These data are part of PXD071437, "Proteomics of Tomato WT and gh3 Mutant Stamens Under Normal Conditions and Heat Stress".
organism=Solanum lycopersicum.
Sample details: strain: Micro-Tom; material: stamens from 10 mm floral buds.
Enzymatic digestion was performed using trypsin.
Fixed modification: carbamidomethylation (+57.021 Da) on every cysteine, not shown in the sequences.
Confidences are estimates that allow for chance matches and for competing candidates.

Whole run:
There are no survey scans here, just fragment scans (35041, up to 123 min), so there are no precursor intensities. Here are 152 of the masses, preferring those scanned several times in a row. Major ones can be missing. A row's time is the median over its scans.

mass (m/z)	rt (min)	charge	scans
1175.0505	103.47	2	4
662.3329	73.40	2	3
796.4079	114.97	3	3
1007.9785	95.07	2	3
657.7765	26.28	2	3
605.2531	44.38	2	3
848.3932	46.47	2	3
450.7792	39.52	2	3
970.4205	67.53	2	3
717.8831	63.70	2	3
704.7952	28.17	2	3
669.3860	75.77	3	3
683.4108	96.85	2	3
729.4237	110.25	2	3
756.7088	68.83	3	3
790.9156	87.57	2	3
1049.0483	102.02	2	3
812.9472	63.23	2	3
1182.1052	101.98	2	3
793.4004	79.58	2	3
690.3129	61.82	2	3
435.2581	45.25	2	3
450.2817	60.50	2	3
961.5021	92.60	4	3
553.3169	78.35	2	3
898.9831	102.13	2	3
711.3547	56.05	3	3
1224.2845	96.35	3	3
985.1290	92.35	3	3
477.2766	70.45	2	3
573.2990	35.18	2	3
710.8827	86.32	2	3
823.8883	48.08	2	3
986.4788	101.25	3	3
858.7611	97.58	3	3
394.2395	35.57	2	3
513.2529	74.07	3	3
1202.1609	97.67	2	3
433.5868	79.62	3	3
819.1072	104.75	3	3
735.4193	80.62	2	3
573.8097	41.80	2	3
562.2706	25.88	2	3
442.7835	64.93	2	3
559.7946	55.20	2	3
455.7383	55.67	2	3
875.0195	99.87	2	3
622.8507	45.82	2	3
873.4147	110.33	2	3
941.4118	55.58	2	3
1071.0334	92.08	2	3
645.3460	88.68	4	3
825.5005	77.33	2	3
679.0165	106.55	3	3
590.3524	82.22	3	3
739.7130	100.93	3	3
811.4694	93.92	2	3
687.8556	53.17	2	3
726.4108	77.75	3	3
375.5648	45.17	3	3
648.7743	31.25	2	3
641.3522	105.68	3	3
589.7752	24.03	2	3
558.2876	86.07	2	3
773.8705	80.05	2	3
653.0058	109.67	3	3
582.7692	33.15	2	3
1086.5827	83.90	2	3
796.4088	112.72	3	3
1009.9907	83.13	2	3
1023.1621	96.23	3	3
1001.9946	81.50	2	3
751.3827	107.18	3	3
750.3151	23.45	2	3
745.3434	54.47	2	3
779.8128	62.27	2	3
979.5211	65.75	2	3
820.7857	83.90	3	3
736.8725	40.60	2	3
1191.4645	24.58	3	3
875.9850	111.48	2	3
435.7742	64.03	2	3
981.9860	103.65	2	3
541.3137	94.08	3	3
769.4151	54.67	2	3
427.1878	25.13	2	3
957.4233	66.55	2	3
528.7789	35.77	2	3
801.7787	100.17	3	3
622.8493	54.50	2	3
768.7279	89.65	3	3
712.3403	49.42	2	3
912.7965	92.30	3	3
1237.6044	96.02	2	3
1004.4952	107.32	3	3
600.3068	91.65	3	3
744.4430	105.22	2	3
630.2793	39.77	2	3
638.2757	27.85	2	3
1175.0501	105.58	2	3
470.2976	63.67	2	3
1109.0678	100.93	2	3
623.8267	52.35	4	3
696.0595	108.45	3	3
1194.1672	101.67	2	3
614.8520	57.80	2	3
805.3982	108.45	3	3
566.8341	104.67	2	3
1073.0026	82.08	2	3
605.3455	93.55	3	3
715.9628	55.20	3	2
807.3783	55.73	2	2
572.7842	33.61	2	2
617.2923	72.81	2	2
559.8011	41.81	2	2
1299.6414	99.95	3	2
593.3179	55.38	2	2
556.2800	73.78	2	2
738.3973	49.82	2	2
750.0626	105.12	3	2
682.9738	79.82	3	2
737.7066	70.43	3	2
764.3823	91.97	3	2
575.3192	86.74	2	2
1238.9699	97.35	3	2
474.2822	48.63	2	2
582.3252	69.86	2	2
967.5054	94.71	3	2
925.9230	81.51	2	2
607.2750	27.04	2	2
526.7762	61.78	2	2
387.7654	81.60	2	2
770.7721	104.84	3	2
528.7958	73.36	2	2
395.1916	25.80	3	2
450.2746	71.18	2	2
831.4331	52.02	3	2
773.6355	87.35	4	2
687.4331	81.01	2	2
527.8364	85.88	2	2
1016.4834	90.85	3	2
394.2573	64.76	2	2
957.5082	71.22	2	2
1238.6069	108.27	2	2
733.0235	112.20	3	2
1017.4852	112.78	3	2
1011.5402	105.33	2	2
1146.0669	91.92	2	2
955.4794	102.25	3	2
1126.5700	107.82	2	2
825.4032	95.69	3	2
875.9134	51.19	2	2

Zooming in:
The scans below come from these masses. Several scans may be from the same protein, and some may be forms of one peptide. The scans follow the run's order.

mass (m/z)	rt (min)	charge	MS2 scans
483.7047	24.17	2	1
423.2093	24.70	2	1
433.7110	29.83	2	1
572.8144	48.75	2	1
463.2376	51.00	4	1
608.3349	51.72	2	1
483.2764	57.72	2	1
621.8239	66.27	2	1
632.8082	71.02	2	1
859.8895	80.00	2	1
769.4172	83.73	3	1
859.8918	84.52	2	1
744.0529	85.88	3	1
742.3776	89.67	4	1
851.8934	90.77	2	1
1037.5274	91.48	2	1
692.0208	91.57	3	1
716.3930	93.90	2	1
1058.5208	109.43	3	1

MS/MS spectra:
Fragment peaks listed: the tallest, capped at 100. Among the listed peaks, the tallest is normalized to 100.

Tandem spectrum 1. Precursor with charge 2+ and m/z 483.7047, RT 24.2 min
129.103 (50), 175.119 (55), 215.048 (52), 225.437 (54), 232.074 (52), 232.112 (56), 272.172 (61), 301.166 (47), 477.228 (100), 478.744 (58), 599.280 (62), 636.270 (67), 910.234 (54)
Likeliest peptide: ACVDMDQK (leaning)
Protein: Flavanone 3-dioxygenase (F3H, A0A3Q7F6V7), if the peptide is right
Marked peaks:
  636.27 y5
  232.07 b2
  129.10 y1-18

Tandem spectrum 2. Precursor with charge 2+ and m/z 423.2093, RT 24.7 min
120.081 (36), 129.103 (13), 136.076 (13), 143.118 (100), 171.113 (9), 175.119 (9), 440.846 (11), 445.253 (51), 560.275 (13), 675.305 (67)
Likeliest peptide: GIDDVNGR (confident)
Protein: Flavanone 3-dioxygenase (F3H, A0A3Q7F6V7)
Marked peaks:
  143.12 a2
  675.31 y6
  445.25 y4
  560.28 y5
  171.11 b2
  175.12 y1

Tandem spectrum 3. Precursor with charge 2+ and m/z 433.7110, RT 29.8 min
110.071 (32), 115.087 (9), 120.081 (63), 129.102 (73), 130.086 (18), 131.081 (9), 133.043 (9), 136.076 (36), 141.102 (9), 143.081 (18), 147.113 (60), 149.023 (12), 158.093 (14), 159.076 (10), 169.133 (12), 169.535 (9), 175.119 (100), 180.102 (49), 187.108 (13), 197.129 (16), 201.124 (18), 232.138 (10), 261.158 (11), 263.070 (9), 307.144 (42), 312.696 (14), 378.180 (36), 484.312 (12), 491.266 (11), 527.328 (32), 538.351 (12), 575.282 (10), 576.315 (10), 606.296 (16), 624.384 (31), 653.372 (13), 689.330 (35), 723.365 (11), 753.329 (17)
Likeliest peptide: LM(+15.99)DLACK (confident)
Protein: Flavanone 3-dioxygenase (F3H, A0A3Q7F6V7)
Marked peaks:
  129.10 y1-18
  147.11 y1
  307.14 y2
  378.18 y3
  689.33 y6-64
  130.09 y1-17
  753.33 y6
  606.30 y5
  197.13 b2-64
  491.27 y4
  133.04 immonium C(cam)

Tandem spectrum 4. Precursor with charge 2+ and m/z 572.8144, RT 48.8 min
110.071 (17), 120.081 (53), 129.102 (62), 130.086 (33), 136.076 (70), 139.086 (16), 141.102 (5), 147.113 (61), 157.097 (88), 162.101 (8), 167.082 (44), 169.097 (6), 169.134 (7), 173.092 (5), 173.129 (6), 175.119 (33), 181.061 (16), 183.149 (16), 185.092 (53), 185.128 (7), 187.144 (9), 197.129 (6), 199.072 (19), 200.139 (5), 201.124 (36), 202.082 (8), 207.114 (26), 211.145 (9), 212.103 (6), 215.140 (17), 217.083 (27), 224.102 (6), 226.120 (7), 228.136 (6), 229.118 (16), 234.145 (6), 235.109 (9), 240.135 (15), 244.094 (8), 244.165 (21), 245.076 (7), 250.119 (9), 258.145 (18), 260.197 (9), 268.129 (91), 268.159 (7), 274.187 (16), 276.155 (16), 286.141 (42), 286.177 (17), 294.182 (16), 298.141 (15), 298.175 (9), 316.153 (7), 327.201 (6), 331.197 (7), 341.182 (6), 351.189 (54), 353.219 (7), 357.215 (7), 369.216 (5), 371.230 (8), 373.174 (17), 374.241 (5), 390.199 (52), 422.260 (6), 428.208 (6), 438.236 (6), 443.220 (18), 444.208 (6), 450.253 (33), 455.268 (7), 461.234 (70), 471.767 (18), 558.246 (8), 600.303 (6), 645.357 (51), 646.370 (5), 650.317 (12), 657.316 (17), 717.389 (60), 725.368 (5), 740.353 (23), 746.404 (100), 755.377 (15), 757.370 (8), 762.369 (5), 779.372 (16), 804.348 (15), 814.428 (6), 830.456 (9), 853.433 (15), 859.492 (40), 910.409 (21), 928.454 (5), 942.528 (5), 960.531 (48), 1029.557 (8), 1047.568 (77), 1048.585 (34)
Likeliest peptide: PSTLTALANEK (confident)
Protein: Flavanone 3-dioxygenase (F3H, A0A3Q7F6V7)
Marked peaks:
  746.40 y7
  268.13 b3-18
  157.10 a2
  1047.57 y10
  461.23 y4
  129.10 y1-18
  147.11 y1
  185.09 b2
  390.20 y3
  645.36 y6
  960.53 y9
  167.08 b2-18
  286.14 b3
  859.49 y8
  130.09 y1-17
  471.77 y9-18(2+)
  443.22 y4-18
  258.15 a3
  373.17 y3-17
  286.18 internal-LTA
  215.14 internal-TL
  276.16 y2
  187.14 internal-TL-28
  244.09 internal-NE
  1029.56 y10-18
  357.22 internal-TALA
  185.13 internal-AL
  197.13 internal-TL-18
  444.21 y4-17
  942.53 y9-18
  173.09 internal-TA

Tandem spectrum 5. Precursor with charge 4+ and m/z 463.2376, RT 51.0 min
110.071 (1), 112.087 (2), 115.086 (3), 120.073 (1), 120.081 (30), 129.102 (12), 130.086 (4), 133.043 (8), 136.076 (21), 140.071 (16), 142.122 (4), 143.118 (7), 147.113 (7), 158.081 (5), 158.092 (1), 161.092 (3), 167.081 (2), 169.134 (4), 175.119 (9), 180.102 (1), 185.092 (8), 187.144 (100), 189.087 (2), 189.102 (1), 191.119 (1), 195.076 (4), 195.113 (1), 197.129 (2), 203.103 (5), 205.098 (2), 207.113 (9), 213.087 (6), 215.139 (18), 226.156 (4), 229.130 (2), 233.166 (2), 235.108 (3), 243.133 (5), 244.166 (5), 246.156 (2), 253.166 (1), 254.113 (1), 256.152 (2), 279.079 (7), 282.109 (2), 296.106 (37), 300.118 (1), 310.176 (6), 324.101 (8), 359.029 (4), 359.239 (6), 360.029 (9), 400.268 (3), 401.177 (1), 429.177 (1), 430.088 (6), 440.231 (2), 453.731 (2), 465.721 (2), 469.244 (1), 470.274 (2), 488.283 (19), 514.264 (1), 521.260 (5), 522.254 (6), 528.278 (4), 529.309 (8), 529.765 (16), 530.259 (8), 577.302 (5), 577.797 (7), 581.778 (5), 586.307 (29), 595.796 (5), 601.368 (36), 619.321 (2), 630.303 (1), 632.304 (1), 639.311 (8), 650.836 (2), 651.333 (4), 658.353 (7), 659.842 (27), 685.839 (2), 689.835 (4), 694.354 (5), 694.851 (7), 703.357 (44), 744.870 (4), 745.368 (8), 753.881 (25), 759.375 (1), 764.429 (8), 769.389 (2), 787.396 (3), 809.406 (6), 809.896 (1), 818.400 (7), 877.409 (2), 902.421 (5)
Likeliest peptide: TLETSFIRDEEERPK (confident)
Protein: Flavanone 3-dioxygenase (F3H, A0A3Q7F6V7)
Marked peaks:
  187.14 a2
  703.36 y11(2+)
  120.08 immonium F
  586.31 y9(2+)
  659.84 y10(2+)
  753.88 y12(2+)
  215.14 b2
  529.77 y8(2+)
  129.10 y1-18
  207.11 internal-SF-28
  529.31 y4
  745.37 y12-17(2+)
  694.85 y11-18(2+) iso1
  147.11 y1
  818.40 y13(2+)
  658.35 y5
  577.80 y9-17(2+)
  243.13 internal-LE
  902.42 y7
  244.17 y2
  694.35 y11-18(2+)
  577.30 y9-18(2+)
  744.87 y12-18(2+)
  651.33 y10-17(2+)
  226.16 y2-18
  130.09 y1-17
  161.09 internal-TS-28
  787.40 y6
  400.27 y3
  235.11 internal-SF
  440.23 y10(3+)
  650.84 y10-18(2+)
  769.39 y6-18
  189.09 internal-TS
  256.15 y4-18(2+)
  197.13 b2-18
  112.09 immonium R-17
  401.18 internal-RDE
  809.90 y13-17(2+)
  469.24 y11(3+)
  514.26 internal-IRDE

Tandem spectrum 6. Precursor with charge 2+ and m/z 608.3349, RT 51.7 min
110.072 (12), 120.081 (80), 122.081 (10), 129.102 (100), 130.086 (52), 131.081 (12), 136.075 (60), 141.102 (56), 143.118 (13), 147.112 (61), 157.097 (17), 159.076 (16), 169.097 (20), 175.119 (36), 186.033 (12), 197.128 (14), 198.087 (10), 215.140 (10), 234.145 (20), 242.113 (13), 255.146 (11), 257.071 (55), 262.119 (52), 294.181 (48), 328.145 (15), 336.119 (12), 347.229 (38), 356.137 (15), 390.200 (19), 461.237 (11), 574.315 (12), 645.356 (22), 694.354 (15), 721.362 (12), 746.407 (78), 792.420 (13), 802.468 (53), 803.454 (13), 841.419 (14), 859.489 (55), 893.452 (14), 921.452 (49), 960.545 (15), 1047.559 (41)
Compared with scan 4, this peptide measures about 71.04 Da heavier. Shared peaks include that scan's y1, y3, y4, y6, y7, y8, y9 and y10.
Likeliest peptide: APSTLTALANEK (confident)
Protein: Flavanone 3-dioxygenase (F3H, A0A3Q7F6V7)
Marked peaks:
  129.10 y1-18
  746.41 y7
  147.11 y1
  141.10 a2
  859.49 y8
  130.09 y1-17
  1047.56 y10
  645.36 y6
  169.10 b2
  390.20 y3
  960.55 y9
  574.32 y5
  461.24 y4

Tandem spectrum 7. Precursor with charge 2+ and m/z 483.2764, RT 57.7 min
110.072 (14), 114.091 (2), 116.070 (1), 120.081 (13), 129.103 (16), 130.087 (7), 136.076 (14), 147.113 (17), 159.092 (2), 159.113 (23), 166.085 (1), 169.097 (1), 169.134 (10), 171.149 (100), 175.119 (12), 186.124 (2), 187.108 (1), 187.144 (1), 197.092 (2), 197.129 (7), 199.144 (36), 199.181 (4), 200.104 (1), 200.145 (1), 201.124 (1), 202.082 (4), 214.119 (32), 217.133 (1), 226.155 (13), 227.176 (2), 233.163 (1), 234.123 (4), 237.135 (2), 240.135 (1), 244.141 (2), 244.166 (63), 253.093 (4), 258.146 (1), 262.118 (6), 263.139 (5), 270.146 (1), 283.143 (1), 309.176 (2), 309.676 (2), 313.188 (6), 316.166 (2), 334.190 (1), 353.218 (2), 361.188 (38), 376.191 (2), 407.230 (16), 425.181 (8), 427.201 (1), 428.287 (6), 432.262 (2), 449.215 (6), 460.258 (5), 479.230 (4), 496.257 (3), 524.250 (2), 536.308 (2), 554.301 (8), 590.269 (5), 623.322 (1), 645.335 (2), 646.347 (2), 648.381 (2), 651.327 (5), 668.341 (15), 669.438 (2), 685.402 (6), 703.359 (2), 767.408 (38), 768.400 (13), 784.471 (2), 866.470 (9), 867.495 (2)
Likeliest peptide: VVVNFYPK (confident)
Protein: Flavanone 3-dioxygenase (F3H, A0A3Q7F6V7)
Marked peaks:
  171.15 a2
  244.17 y2
  767.41 y6
  361.19 internal-VNF
  199.14 b2
  214.12 internal-VN
  147.11 y1
  129.10 y1-18
  407.23 y3
  668.34 y5
  136.08 immonium Y
  120.08 immonium F
  226.16 y2-18
  866.47 y7
  554.30 y4
  425.18 internal-NFY
  130.09 y1-17
  313.19 internal-VVN
  262.12 internal-NF
  460.26 internal-VVNF
  234.12 internal-NF-28
  186.12 internal-VN-28
  524.25 internal-VNFY

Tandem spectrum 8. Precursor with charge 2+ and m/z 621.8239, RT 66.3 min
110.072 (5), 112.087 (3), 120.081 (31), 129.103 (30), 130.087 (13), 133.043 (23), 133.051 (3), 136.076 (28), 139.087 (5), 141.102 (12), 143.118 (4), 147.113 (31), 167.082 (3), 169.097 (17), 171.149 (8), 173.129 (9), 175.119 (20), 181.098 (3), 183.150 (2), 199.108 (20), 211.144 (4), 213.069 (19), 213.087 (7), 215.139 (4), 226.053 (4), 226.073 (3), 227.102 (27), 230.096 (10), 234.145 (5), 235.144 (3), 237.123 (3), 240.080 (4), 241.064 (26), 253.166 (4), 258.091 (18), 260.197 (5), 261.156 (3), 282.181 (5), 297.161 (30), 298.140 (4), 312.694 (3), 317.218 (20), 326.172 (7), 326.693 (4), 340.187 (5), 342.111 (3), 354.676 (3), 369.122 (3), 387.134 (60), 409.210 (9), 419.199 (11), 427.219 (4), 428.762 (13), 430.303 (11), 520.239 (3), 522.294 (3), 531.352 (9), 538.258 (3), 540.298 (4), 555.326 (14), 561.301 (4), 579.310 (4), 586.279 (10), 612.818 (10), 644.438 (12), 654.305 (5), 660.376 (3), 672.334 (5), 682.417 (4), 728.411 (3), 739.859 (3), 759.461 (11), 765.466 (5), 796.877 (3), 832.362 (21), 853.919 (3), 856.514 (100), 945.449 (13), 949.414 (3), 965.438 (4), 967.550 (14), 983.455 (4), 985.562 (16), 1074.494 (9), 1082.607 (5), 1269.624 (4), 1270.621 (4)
Likeliest peptide: CPEPDLTLGLK (confident)
Protein: Flavanone 3-dioxygenase (F3H, A0A3Q7F6V7)
Marked peaks:
  856.51 y8
  387.13 b3
  147.11 y1
  129.10 y1-18
  227.10 internal-PE
  133.04 a1
  199.11 internal-PE-28
  317.22 y3
  258.09 b2
  985.56 y9
  967.55 y9-18
  130.09 y1-17
  428.76 y8(2+)
  644.44 y6
  430.30 y4
  759.46 y7
  612.82 p-18(2+)
  230.10 a2
  531.35 y5
  326.17 internal-PDL
  213.09 internal-PD
  1082.61 y10
  260.20 y2
  983.46 b9
  215.14 internal-LT
  965.44 b9-18
  427.22 internal-PDLT
  240.08 b2-18
  369.12 b3-18

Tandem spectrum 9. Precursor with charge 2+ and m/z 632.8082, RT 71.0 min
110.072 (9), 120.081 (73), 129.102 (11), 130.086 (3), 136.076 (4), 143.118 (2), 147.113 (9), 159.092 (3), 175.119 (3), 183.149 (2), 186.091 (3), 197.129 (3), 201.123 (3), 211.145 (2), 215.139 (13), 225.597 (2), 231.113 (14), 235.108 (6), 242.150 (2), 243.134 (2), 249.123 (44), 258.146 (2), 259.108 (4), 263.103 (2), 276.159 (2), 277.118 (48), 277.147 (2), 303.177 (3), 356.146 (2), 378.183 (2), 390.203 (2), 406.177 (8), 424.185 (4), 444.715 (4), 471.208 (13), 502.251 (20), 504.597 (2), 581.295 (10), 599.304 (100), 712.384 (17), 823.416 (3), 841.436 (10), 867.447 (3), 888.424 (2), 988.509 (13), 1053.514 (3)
Likeliest peptide: EFFELPPEEK (confident)
Protein: Flavanone 3-dioxygenase (F3H, A0A3Q7F6V7)
Marked peaks:
  599.30 y5
  120.08 immonium F
  277.12 b2
  249.12 a2
  502.25 y4
  712.38 y6
  988.51 y8
  215.14 internal-EL-28
  129.10 y1-18
  841.44 y7
  581.30 y5-18
  147.11 y1
  406.18 b3-18
  424.19 b3
  259.11 b2-18
  130.09 y1-17
  823.42 y7-18
  356.15 internal-PEE
  183.15 internal-LP-28
  243.13 internal-EL
  258.15 y2-18
  276.16 y2
  390.20 internal-FEL
  211.15 internal-LP

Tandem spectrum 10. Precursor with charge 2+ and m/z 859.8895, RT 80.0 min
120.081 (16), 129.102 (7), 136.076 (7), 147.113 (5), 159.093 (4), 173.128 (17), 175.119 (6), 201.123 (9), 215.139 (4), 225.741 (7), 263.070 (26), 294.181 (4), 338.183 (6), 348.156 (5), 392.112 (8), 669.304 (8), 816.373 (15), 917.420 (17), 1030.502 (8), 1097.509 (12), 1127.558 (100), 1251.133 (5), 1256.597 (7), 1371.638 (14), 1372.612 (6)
Likeliest peptide: SIM(+15.99)DEPITFAEMYR (confident)
Protein: Flavanone 3-dioxygenase (F3H, A0A3Q7F6V7)
Marked peaks:
  1127.56 y9
  263.07 internal-M(+15.99)D
  173.13 a2
  917.42 y7
  120.08 immonium F
  816.37 y6
  1371.64 y11
  201.12 b2
  392.11 internal-M(+15.99)DE
  669.30 y5
  1030.50 y8
  136.08 immonium Y
  1256.60 y10
  175.12 y1
  338.18 y2
  348.16 b3
  215.14 internal-IT

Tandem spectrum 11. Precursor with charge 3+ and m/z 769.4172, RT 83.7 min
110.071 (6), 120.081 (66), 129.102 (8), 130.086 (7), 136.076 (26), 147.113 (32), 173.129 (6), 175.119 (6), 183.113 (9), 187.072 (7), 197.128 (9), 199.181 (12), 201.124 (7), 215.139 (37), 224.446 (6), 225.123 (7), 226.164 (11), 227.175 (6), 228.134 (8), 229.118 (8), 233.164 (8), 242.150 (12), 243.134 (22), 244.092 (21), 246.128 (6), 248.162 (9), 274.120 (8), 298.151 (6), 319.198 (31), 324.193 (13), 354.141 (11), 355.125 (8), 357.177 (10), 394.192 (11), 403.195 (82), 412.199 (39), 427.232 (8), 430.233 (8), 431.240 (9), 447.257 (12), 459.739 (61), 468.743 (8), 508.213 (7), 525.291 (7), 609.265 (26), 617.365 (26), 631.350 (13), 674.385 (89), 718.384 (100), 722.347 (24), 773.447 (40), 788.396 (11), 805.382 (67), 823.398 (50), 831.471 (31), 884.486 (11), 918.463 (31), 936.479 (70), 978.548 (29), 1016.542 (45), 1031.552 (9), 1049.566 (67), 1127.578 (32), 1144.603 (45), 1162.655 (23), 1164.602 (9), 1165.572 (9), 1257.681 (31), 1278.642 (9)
Likeliest peptide: HTDPGTITLLLQDQVGGLQATK (confident)
Protein: Flavanone 3-dioxygenase (F3H, A0A3Q7F6V7)
Marked peaks:
  674.39 y7
  403.20 b8-18(2+)
  936.48 b9
  1049.57 b10
  805.38 b8-18
  459.74 b9-18(2+)
  823.40 b8
  1144.60 y11
  1016.54 y10
  773.45 y8
  412.20 b8(2+)
  215.14 internal-TI
  1127.58 y11-17
  147.11 y1
  1257.68 y12
  319.20 y3
  918.46 b9-18
  617.37 y6
  609.27 b6
  722.35 b7
  1162.66 b11
  244.09 internal-QD
  242.15 internal-LQ
  447.26 y4
  199.18 internal-LL-28
  354.14 b3
  884.49 y9-17
  357.18 internal-LQD
  1031.55 b10-18
  248.16 y2
  197.13 internal-TI-18
  468.74 b9(2+)
  129.10 y1-18
  430.23 y4-17
  228.13 internal-QV
  508.21 b5
  130.09 y1-17
  525.29 b10(2+)
  227.18 internal-LL
  110.07 immonium H

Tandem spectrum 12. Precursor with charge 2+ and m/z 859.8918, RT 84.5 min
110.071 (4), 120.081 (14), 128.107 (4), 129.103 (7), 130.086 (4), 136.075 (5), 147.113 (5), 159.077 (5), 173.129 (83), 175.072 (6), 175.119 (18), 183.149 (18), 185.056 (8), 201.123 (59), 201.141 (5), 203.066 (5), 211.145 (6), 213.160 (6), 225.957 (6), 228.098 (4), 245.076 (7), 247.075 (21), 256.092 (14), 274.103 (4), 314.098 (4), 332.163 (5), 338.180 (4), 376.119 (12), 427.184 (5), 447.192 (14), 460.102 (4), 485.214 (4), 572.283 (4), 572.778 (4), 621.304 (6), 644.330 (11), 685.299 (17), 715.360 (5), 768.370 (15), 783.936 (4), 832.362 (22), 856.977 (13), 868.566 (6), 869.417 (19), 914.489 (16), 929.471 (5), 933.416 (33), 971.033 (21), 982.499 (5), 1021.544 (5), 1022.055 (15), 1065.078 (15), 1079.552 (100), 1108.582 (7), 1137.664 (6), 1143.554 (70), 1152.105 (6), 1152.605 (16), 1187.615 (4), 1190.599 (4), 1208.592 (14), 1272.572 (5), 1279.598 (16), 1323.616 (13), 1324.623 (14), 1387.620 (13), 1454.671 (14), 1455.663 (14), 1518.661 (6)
Same precursor as scan 10, but 5 min later. A modification may sit on another residue here, which would move the fragments between the two sites. The peaks in common include scan 10's b2, y1 and y2.
Likeliest peptide: SIMDEPITFAEM(+15.99)YR (confident)
Protein: Flavanone 3-dioxygenase (F3H, A0A3Q7F6V7)
Marked peaks:
  1079.55 y9-64
  173.13 a2
  1143.55 y9
  201.12 b2
  933.42 y7
  832.36 y6
  247.08 internal-MD
  869.42 b8-18
  175.12 y1
  183.15 internal-PI-28
  685.30 y5
  768.37 b7-18
  1324.62 y11-64 iso1
  1208.59 y10-64
  120.08 immonium F
  1455.66 y12-64 iso1
  447.19 b4
  1454.67 y12-64
  1387.62 y11
  1323.62 y11-64
  376.12 internal-MDE
  245.08 internal-DE
  1518.66 y12
  211.15 internal-PI
  621.30 y5-64
  332.16 b3
  982.50 y8-64
  136.08 immonium Y
  485.21 y3
  572.28 y9(2+)
  338.18 y2

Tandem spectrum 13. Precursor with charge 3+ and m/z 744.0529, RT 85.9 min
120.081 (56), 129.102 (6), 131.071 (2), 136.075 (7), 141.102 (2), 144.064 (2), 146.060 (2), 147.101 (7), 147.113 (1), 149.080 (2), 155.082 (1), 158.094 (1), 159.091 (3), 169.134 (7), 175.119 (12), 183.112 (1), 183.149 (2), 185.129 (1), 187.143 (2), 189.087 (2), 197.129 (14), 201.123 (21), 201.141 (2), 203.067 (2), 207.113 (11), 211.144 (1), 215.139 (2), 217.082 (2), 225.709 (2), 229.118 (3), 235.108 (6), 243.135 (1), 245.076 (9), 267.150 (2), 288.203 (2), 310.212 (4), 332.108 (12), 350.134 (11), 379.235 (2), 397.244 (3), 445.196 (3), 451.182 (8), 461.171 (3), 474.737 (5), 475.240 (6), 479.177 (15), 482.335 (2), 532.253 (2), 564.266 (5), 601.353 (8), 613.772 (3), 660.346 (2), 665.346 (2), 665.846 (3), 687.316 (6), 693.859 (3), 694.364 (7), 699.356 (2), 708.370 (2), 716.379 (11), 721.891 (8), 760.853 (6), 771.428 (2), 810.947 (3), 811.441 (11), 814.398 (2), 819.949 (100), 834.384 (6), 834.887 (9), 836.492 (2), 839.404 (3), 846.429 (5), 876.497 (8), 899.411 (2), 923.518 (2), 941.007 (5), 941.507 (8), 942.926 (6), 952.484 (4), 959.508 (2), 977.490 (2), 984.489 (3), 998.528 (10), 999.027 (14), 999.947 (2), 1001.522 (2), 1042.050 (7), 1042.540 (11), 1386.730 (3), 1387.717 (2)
Likeliest peptide: FSDEIPVISLQGIDDVNGRR (confident)
Protein: Flavanone 3-dioxygenase (F3H, A0A3Q7F6V7)
Marked peaks:
  819.95 y15(2+)
  120.08 immonium F
  201.12 internal-IS
  479.18 b4
  999.03 y18(2+) iso1
  197.13 internal-PV
  175.12 y1
  332.11 internal-SDE
  716.38 y6
  350.13 b3
  207.11 a2
  811.44 y15-17(2+)
  998.53 y18(2+)
  245.08 internal-DE
  451.18 a4
  876.50 y16(2+)
  601.35 y5
  721.89 y13(2+)
  941.51 y17(2+) iso1
  1042.05 y19(2+)
  169.13 internal-PV-28
  235.11 b2
  941.01 y17(2+)
  310.21 internal-IPV
  229.12 internal-ID
  445.20 internal-SDEI
  810.95 y15-18(2+)
  984.49 y9-17
  397.24 internal-PVIS
  665.85 y12(2+) iso1
  461.17 b4-18
  203.07 internal-SD
  217.08 internal-DE-28
  771.43 y14(2+)
  183.15 internal-IP-28
  665.35 y12(2+)
  1001.52 y9
  699.36 y6-17
  211.14 internal-IP
  183.11 internal-IS-18
  243.14 y4-17(2+)
  158.09 y1-17

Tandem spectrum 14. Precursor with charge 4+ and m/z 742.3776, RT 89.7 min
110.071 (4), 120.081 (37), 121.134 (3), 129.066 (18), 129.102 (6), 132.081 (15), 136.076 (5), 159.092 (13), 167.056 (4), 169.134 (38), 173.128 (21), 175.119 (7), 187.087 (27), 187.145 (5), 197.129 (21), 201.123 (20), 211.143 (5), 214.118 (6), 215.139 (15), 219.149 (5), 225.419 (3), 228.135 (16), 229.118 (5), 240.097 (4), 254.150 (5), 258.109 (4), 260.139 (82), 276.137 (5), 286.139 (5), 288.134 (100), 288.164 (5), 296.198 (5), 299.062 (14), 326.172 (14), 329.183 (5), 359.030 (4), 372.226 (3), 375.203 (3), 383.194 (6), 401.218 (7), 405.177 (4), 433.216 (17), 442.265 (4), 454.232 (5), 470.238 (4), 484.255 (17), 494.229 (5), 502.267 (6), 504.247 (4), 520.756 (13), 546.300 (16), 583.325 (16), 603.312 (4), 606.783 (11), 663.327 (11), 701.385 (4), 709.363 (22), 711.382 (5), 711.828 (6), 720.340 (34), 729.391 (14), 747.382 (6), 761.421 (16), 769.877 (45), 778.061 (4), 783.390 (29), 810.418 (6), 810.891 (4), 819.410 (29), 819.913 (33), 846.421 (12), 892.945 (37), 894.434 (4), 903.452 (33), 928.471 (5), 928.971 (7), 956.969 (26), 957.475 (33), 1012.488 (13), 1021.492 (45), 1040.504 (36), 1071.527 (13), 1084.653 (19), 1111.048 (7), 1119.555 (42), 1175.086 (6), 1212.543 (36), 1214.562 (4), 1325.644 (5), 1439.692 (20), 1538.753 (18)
Likeliest peptide: TWITVQPVEGAFVVNLGDHGHYLSNGR (confident)
Protein: Flavanone 3-dioxygenase (F3H, A0A3Q7F6V7)
Marked peaks:
  288.13 b2
  260.14 a2
  1021.49 y19(2+)
  769.88 y14(2+)
  1119.56 y21(2+)
  169.13 internal-PV-28
  120.08 immonium F
  892.95 y16(2+)
  1040.50 y9
  1212.54 y11
  720.34 y13(2+)
  957.48 y18(2+) iso1
  819.91 y15(2+) iso1
  903.45 y8
  819.41 y15(2+)
  956.97 y18(2+)
  709.36 y6
  173.13 internal-TV-28
  197.13 internal-PV
  201.12 internal-TV
  1439.69 y13
  129.07 internal-GA
  1538.75 y14
  484.26 b4-18
  433.22 y4
  583.33 b5-18
  228.14 internal-VQ
  546.30 y5
  215.14 internal-IT
  729.39 b6
  326.17 internal-PVE
  520.76 y9(2+)
  1012.49 y19-18(2+)
  159.09 immonium W
  846.42 y7
  663.33 y12(2+)
  606.78 y11(2+)
  401.22 b3
  175.12 y1
  1111.05 y21-17(2+)
  928.97 y17(2+) iso1
  383.19 internal-PVEG
  214.12 internal-VN
  502.27 b4
  711.83 y13-17(2+)
  1175.09 y22-17(2+)
  1325.64 y12
  329.18 internal-TVQ
  229.12 internal-VE
  187.15 internal-IT-28
  454.23 internal-QPVE
  711.38 b6-18
  286.14 internal-VEG
  136.08 immonium Y
  928.47 y17(2+)
  276.14 internal-GAF
  810.89 y15-17(2+)
  442.27 internal-ITVQ
  405.18 internal-EGAF
  110.07 immonium H
  240.10 internal-EGA-18
  258.11 internal-EGA
  375.20 internal-GAFV

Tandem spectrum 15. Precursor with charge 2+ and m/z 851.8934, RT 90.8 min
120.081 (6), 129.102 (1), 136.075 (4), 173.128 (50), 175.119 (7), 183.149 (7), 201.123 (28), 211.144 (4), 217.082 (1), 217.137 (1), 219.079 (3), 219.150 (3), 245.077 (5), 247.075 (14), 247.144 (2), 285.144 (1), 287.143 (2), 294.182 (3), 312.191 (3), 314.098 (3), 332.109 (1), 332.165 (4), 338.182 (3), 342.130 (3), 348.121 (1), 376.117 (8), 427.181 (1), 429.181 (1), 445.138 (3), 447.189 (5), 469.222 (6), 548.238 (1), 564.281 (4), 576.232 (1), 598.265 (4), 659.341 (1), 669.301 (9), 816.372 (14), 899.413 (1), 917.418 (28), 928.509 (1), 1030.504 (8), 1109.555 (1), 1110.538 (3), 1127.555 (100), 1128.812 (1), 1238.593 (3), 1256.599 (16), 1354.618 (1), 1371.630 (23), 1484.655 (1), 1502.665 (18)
Against scan 10, the neutral mass is about 15.99 Da lighter. Recurring here: that scan's y2, y5, y6, y7, y8, y9, y10 and y11. Moved by the same mass: scan 10's b3 to 332.17.
Likeliest peptide: SIMDEPITFAEMYR (confident)
Protein: Flavanone 3-dioxygenase (F3H, A0A3Q7F6V7)
Marked peaks:
  1127.56 y9
  173.13 a2
  917.42 y7
  201.12 b2
  1371.63 y11
  1502.67 y12
  1256.60 y10
  816.37 y6
  247.08 internal-MD
  669.30 y5
  376.12 internal-MDE
  1030.50 y8
  183.15 internal-PI-28
  175.12 y1
  469.22 y3
  120.08 immonium F
  447.19 b4
  245.08 internal-DE
  564.28 y9(2+)
  598.27 y4
  211.14 internal-PI
  136.08 immonium Y
  332.17 b3
  338.18 y2
  1110.54 y9-17
  1238.59 y10-18
  312.19 internal-PIT
  342.13 internal-DEP
  219.08 internal-MD-28
  294.18 internal-PIT-18
  899.41 y7-18
  548.24 a5
  429.18 b4-18
  217.08 internal-DE-28
  1484.66 y12-18
  659.34 internal-PITFAE
  576.23 b5

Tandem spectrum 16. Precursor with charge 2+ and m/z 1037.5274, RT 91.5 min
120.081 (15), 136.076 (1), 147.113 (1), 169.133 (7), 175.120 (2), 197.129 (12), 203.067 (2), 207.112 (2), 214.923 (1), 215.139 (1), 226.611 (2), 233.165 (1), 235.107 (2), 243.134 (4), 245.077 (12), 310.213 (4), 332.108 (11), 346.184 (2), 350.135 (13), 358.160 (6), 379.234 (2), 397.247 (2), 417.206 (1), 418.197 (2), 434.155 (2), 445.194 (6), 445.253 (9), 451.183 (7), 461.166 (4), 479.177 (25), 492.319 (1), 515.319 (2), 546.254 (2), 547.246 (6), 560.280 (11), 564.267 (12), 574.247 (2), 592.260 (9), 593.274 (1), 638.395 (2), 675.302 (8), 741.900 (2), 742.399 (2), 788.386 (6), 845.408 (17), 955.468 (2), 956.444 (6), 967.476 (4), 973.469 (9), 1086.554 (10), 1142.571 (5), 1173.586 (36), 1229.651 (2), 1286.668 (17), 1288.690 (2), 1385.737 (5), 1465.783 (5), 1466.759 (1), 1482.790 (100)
Against scan 13, the neutral mass is about 156.10 Da lighter. The peaks in common include that scan's b2, b3, b4 and y1. Shifted by that mass, divided by the ion's charge: scan 13's y5 to 445.25 (y4 here), y6 to 560.28 (y5 here), y9 to 845.41 (y8 here), y15(2+) to 741.90 (y14(2+) here).
Likeliest peptide: FSDEIPVISLQGIDDVNGR (confident)
Protein: Flavanone 3-dioxygenase (F3H, A0A3Q7F6V7)
Marked peaks:
  1482.79 y14
  1173.59 y11
  479.18 b4
  1286.67 b12
  845.41 y8
  120.08 immonium F
  350.14 b3
  197.13 internal-PV
  245.08 internal-DE
  564.27 a5
  560.28 y5
  332.11 internal-SDE
  1086.55 y10
  445.25 y4
  592.26 b5
  973.47 y9
  675.30 y6
  169.13 internal-PV-28
  451.18 a4
  358.16 internal-DEI
  445.19 internal-SDEI
  956.44 y9-17
  788.39 b7
  1385.74 y13
  310.21 internal-IPV
  243.13 internal-EI
  461.17 b4-18
  346.18 y3
  397.25 internal-PVIS
  235.11 b2
  203.07 internal-SD
  574.25 b5-18
  1229.65 b11
  742.40 y14(2+) iso1
  955.47 y9-18
  207.11 a2
  175.12 y1
  741.90 y14(2+)
  215.14 internal-EI-28

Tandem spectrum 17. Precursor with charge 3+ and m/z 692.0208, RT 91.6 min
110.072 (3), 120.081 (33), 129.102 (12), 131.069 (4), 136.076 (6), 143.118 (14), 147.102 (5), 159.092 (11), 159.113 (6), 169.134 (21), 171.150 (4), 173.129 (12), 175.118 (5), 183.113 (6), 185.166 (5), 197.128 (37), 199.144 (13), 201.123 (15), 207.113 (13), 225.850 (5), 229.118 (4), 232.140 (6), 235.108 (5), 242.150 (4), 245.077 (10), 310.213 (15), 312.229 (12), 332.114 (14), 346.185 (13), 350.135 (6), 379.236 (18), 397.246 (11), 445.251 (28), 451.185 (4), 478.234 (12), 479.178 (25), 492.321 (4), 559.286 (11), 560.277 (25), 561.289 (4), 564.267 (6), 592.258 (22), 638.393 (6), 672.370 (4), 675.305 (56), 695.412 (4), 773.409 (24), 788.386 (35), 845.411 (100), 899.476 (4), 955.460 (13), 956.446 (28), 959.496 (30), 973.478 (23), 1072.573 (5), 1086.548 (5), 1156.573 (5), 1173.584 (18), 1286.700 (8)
Same neutral mass as scan 16, in a different charge state and at about the same time. Shared peaks include scan 16's y3, y4, y5, y6, y8, y9, y10 and y11.
Likeliest peptide: FSDEIPVISLQGIDDVNGR (confident)
Protein: Flavanone 3-dioxygenase (F3H, A0A3Q7F6V7)
Marked peaks:
  845.41 y8
  675.31 y6
  197.13 internal-PV
  788.39 b7
  120.08 immonium F
  956.45 y9-17
  445.25 y4
  560.28 y5
  479.18 b4
  973.48 y9
  592.26 b5
  169.13 internal-PV-28
  1173.58 y11
  310.21 internal-IPV
  201.12 internal-IS
  207.11 a2
  955.46 y9-18
  346.19 y3
  173.13 internal-IS-28
  478.23 y9-18(2+)
  397.25 internal-PVIS
  245.08 internal-DE
  350.14 b3
  564.27 a5
  232.14 y2
  183.11 internal-IS-18
  175.12 y1
  1086.55 y10
  235.11 b2
  1156.57 y11-17
  451.19 a4
  242.15 internal-LQ
  229.12 internal-ID
Probable second peptide in the scan: VVLLWTLSPAER, charge 2, m/z 692.40; its peaks: b2 199.14, b3 312.23, y5 559.29, y6 672.37, y7 773.41, y8 959.50, y9 1072.57

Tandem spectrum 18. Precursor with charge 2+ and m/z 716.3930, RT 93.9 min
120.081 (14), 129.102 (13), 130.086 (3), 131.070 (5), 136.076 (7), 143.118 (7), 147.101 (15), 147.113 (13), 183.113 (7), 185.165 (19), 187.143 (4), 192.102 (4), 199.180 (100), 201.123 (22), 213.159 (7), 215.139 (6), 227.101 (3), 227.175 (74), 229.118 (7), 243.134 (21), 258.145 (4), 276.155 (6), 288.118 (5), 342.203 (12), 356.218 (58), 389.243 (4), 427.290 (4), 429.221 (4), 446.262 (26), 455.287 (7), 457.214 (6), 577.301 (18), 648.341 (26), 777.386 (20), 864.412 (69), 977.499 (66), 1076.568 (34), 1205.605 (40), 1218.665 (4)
Likeliest peptide: LLEVLSEAMGLEK (confident)
Protein: Flavanone 3-dioxygenase (F3H, A0A3Q7F6V7)
Marked peaks:
  199.18 a2
  227.18 b2
  864.41 y8
  977.50 y9
  356.22 b3
  1205.61 y11
  1076.57 y10
  648.34 y6
  446.26 y4
  201.12 internal-LS
  243.13 internal-LE
  777.39 y7
  185.17 internal-VL-28
  577.30 y5
  129.10 y1-18
  147.11 y1
  342.20 internal-LEV
  229.12 internal-EV
  455.29 b4
  183.11 internal-LS-18
  213.16 internal-VL
  215.14 internal-LE-28
  276.16 y2
  288.12 internal-SEA
  258.15 y2-18
  427.29 a4
  389.24 y3
  130.09 y1-17

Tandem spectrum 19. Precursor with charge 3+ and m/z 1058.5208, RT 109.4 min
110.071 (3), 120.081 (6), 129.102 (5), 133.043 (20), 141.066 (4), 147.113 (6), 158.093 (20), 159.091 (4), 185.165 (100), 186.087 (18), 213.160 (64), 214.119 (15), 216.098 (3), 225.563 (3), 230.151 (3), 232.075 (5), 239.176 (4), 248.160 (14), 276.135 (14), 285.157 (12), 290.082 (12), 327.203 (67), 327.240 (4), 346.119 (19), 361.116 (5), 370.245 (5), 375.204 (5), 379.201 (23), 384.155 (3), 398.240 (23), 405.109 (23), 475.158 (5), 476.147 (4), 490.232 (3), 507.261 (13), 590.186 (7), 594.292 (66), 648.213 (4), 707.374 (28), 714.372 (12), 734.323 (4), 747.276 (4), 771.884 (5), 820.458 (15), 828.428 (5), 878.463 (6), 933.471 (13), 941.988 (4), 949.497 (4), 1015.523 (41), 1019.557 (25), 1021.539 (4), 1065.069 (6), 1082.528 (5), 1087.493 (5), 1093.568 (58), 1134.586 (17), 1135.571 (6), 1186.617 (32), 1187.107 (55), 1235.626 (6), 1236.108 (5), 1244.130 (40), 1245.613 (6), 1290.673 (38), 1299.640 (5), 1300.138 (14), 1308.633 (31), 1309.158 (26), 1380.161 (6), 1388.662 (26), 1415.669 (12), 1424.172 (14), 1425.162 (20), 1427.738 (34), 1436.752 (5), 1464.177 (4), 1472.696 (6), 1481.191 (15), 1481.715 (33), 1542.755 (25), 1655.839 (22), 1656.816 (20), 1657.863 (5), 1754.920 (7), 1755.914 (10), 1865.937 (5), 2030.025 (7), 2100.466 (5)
Likeliest peptide: IVNACEDWGVFQVIDHGVDAQLISQMTK (confident)
Protein: Flavanone 3-dioxygenase (F3H, A0A3Q7F6V7)
Marked peaks:
  185.17 a2
  327.20 b3
  594.29 y5
  213.16 b2
  1093.57 y20(2+)
  1015.52 y18(2+)
  1244.13 y22(2+)
  1290.67 y12
  1427.74 y13
  1186.62 y21(2+)
  1308.63 y23(2+)
  707.37 y6
  1388.66 y24(2+)
  1019.56 y9
  1542.76 y14
  405.11 internal-CED
  379.20 y3
  398.24 b4
  1655.84 y15
  158.09 internal-NA-28
  133.04 immonium C(cam)
  346.12 internal-NAC
  186.09 internal-NA
  1134.59 y10
  214.12 internal-VN
  1481.19 y26(2+)
  820.46 y7
  276.14 internal-FQ
  1300.14 y23-17(2+)
  248.16 y2
  1424.17 y25(2+)
  507.26 y4
  933.47 y17-17(2+)
  285.16 internal-VNA
  1415.67 y25-17(2+)
  714.37 y13(2+)
  290.08 internal-CE
  1755.91 y16 iso1
  1754.92 y16
  2030.03 y18
  1380.16 y24-17(2+)
  147.11 y1
  1472.70 y26-17(2+)
  1235.63 y22-17(2+)
  1065.07 y19(2+)
  120.08 immonium F
  1299.64 y23-18(2+)
  828.43 y15(2+)
  129.10 y1-18
  370.25 a4
  232.08 internal-AC
  361.12 internal-ACE
  375.20 internal-VFQ
  475.16 internal-NACE
  771.88 y14(2+)
  1865.94 y17-17
  941.99 y17(2+)
  159.09 immonium W
  476.15 internal-ACED
  110.07 immonium H
  490.23 y4-17
  230.15 y2-18
  216.10 internal-SQ

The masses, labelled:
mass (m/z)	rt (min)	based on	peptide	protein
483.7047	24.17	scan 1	ACVDMDQK (uncertain)	F3H, if the peptide is right
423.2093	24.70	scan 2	GIDDVNGR	F3H
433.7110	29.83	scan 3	LM(+15.99)DLACK	F3H
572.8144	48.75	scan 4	PSTLTALANEK	F3H
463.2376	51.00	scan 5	TLETSFIRDEEERPK	F3H
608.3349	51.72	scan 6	APSTLTALANEK	F3H
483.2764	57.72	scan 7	VVVNFYPK	F3H
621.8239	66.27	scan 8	CPEPDLTLGLK	F3H
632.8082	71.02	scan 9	EFFELPPEEK	F3H
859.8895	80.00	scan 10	SIM(+15.99)DEPITFAEMYR	F3H
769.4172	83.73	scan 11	HTDPGTITLLLQDQVGGLQATK	F3H
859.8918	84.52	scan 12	SIMDEPITFAEM(+15.99)YR	F3H
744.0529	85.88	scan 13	FSDEIPVISLQGIDDVNGRR	F3H
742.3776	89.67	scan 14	TWITVQPVEGAFVVNLGDHGHYLSNGR	F3H
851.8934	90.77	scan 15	SIMDEPITFAEMYR	F3H
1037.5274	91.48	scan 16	FSDEIPVISLQGIDDVNGR	F3H
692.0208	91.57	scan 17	FSDEIPVISLQGIDDVNGR	F3H
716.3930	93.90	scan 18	LLEVLSEAMGLEK	F3H
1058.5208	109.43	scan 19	IVNACEDWGVFQVIDHGVDAQLISQMTK	F3H

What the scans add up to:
- Scans 2, 3, 4, 5, 6, 7, 8, 9, 10, 11, 12, 13, 14, 15, 16, 17, 18 and 19: 15 peptides of Flavanone 3-dioxygenase (F3H, A0A3Q7F6V7). These scans cover residues 2-28, 34-53, 60-87, 91-100, 164-183, 197-215, 217-238, 243-269 and 311-324 of its 362 residues. Scan 1 may belong here too.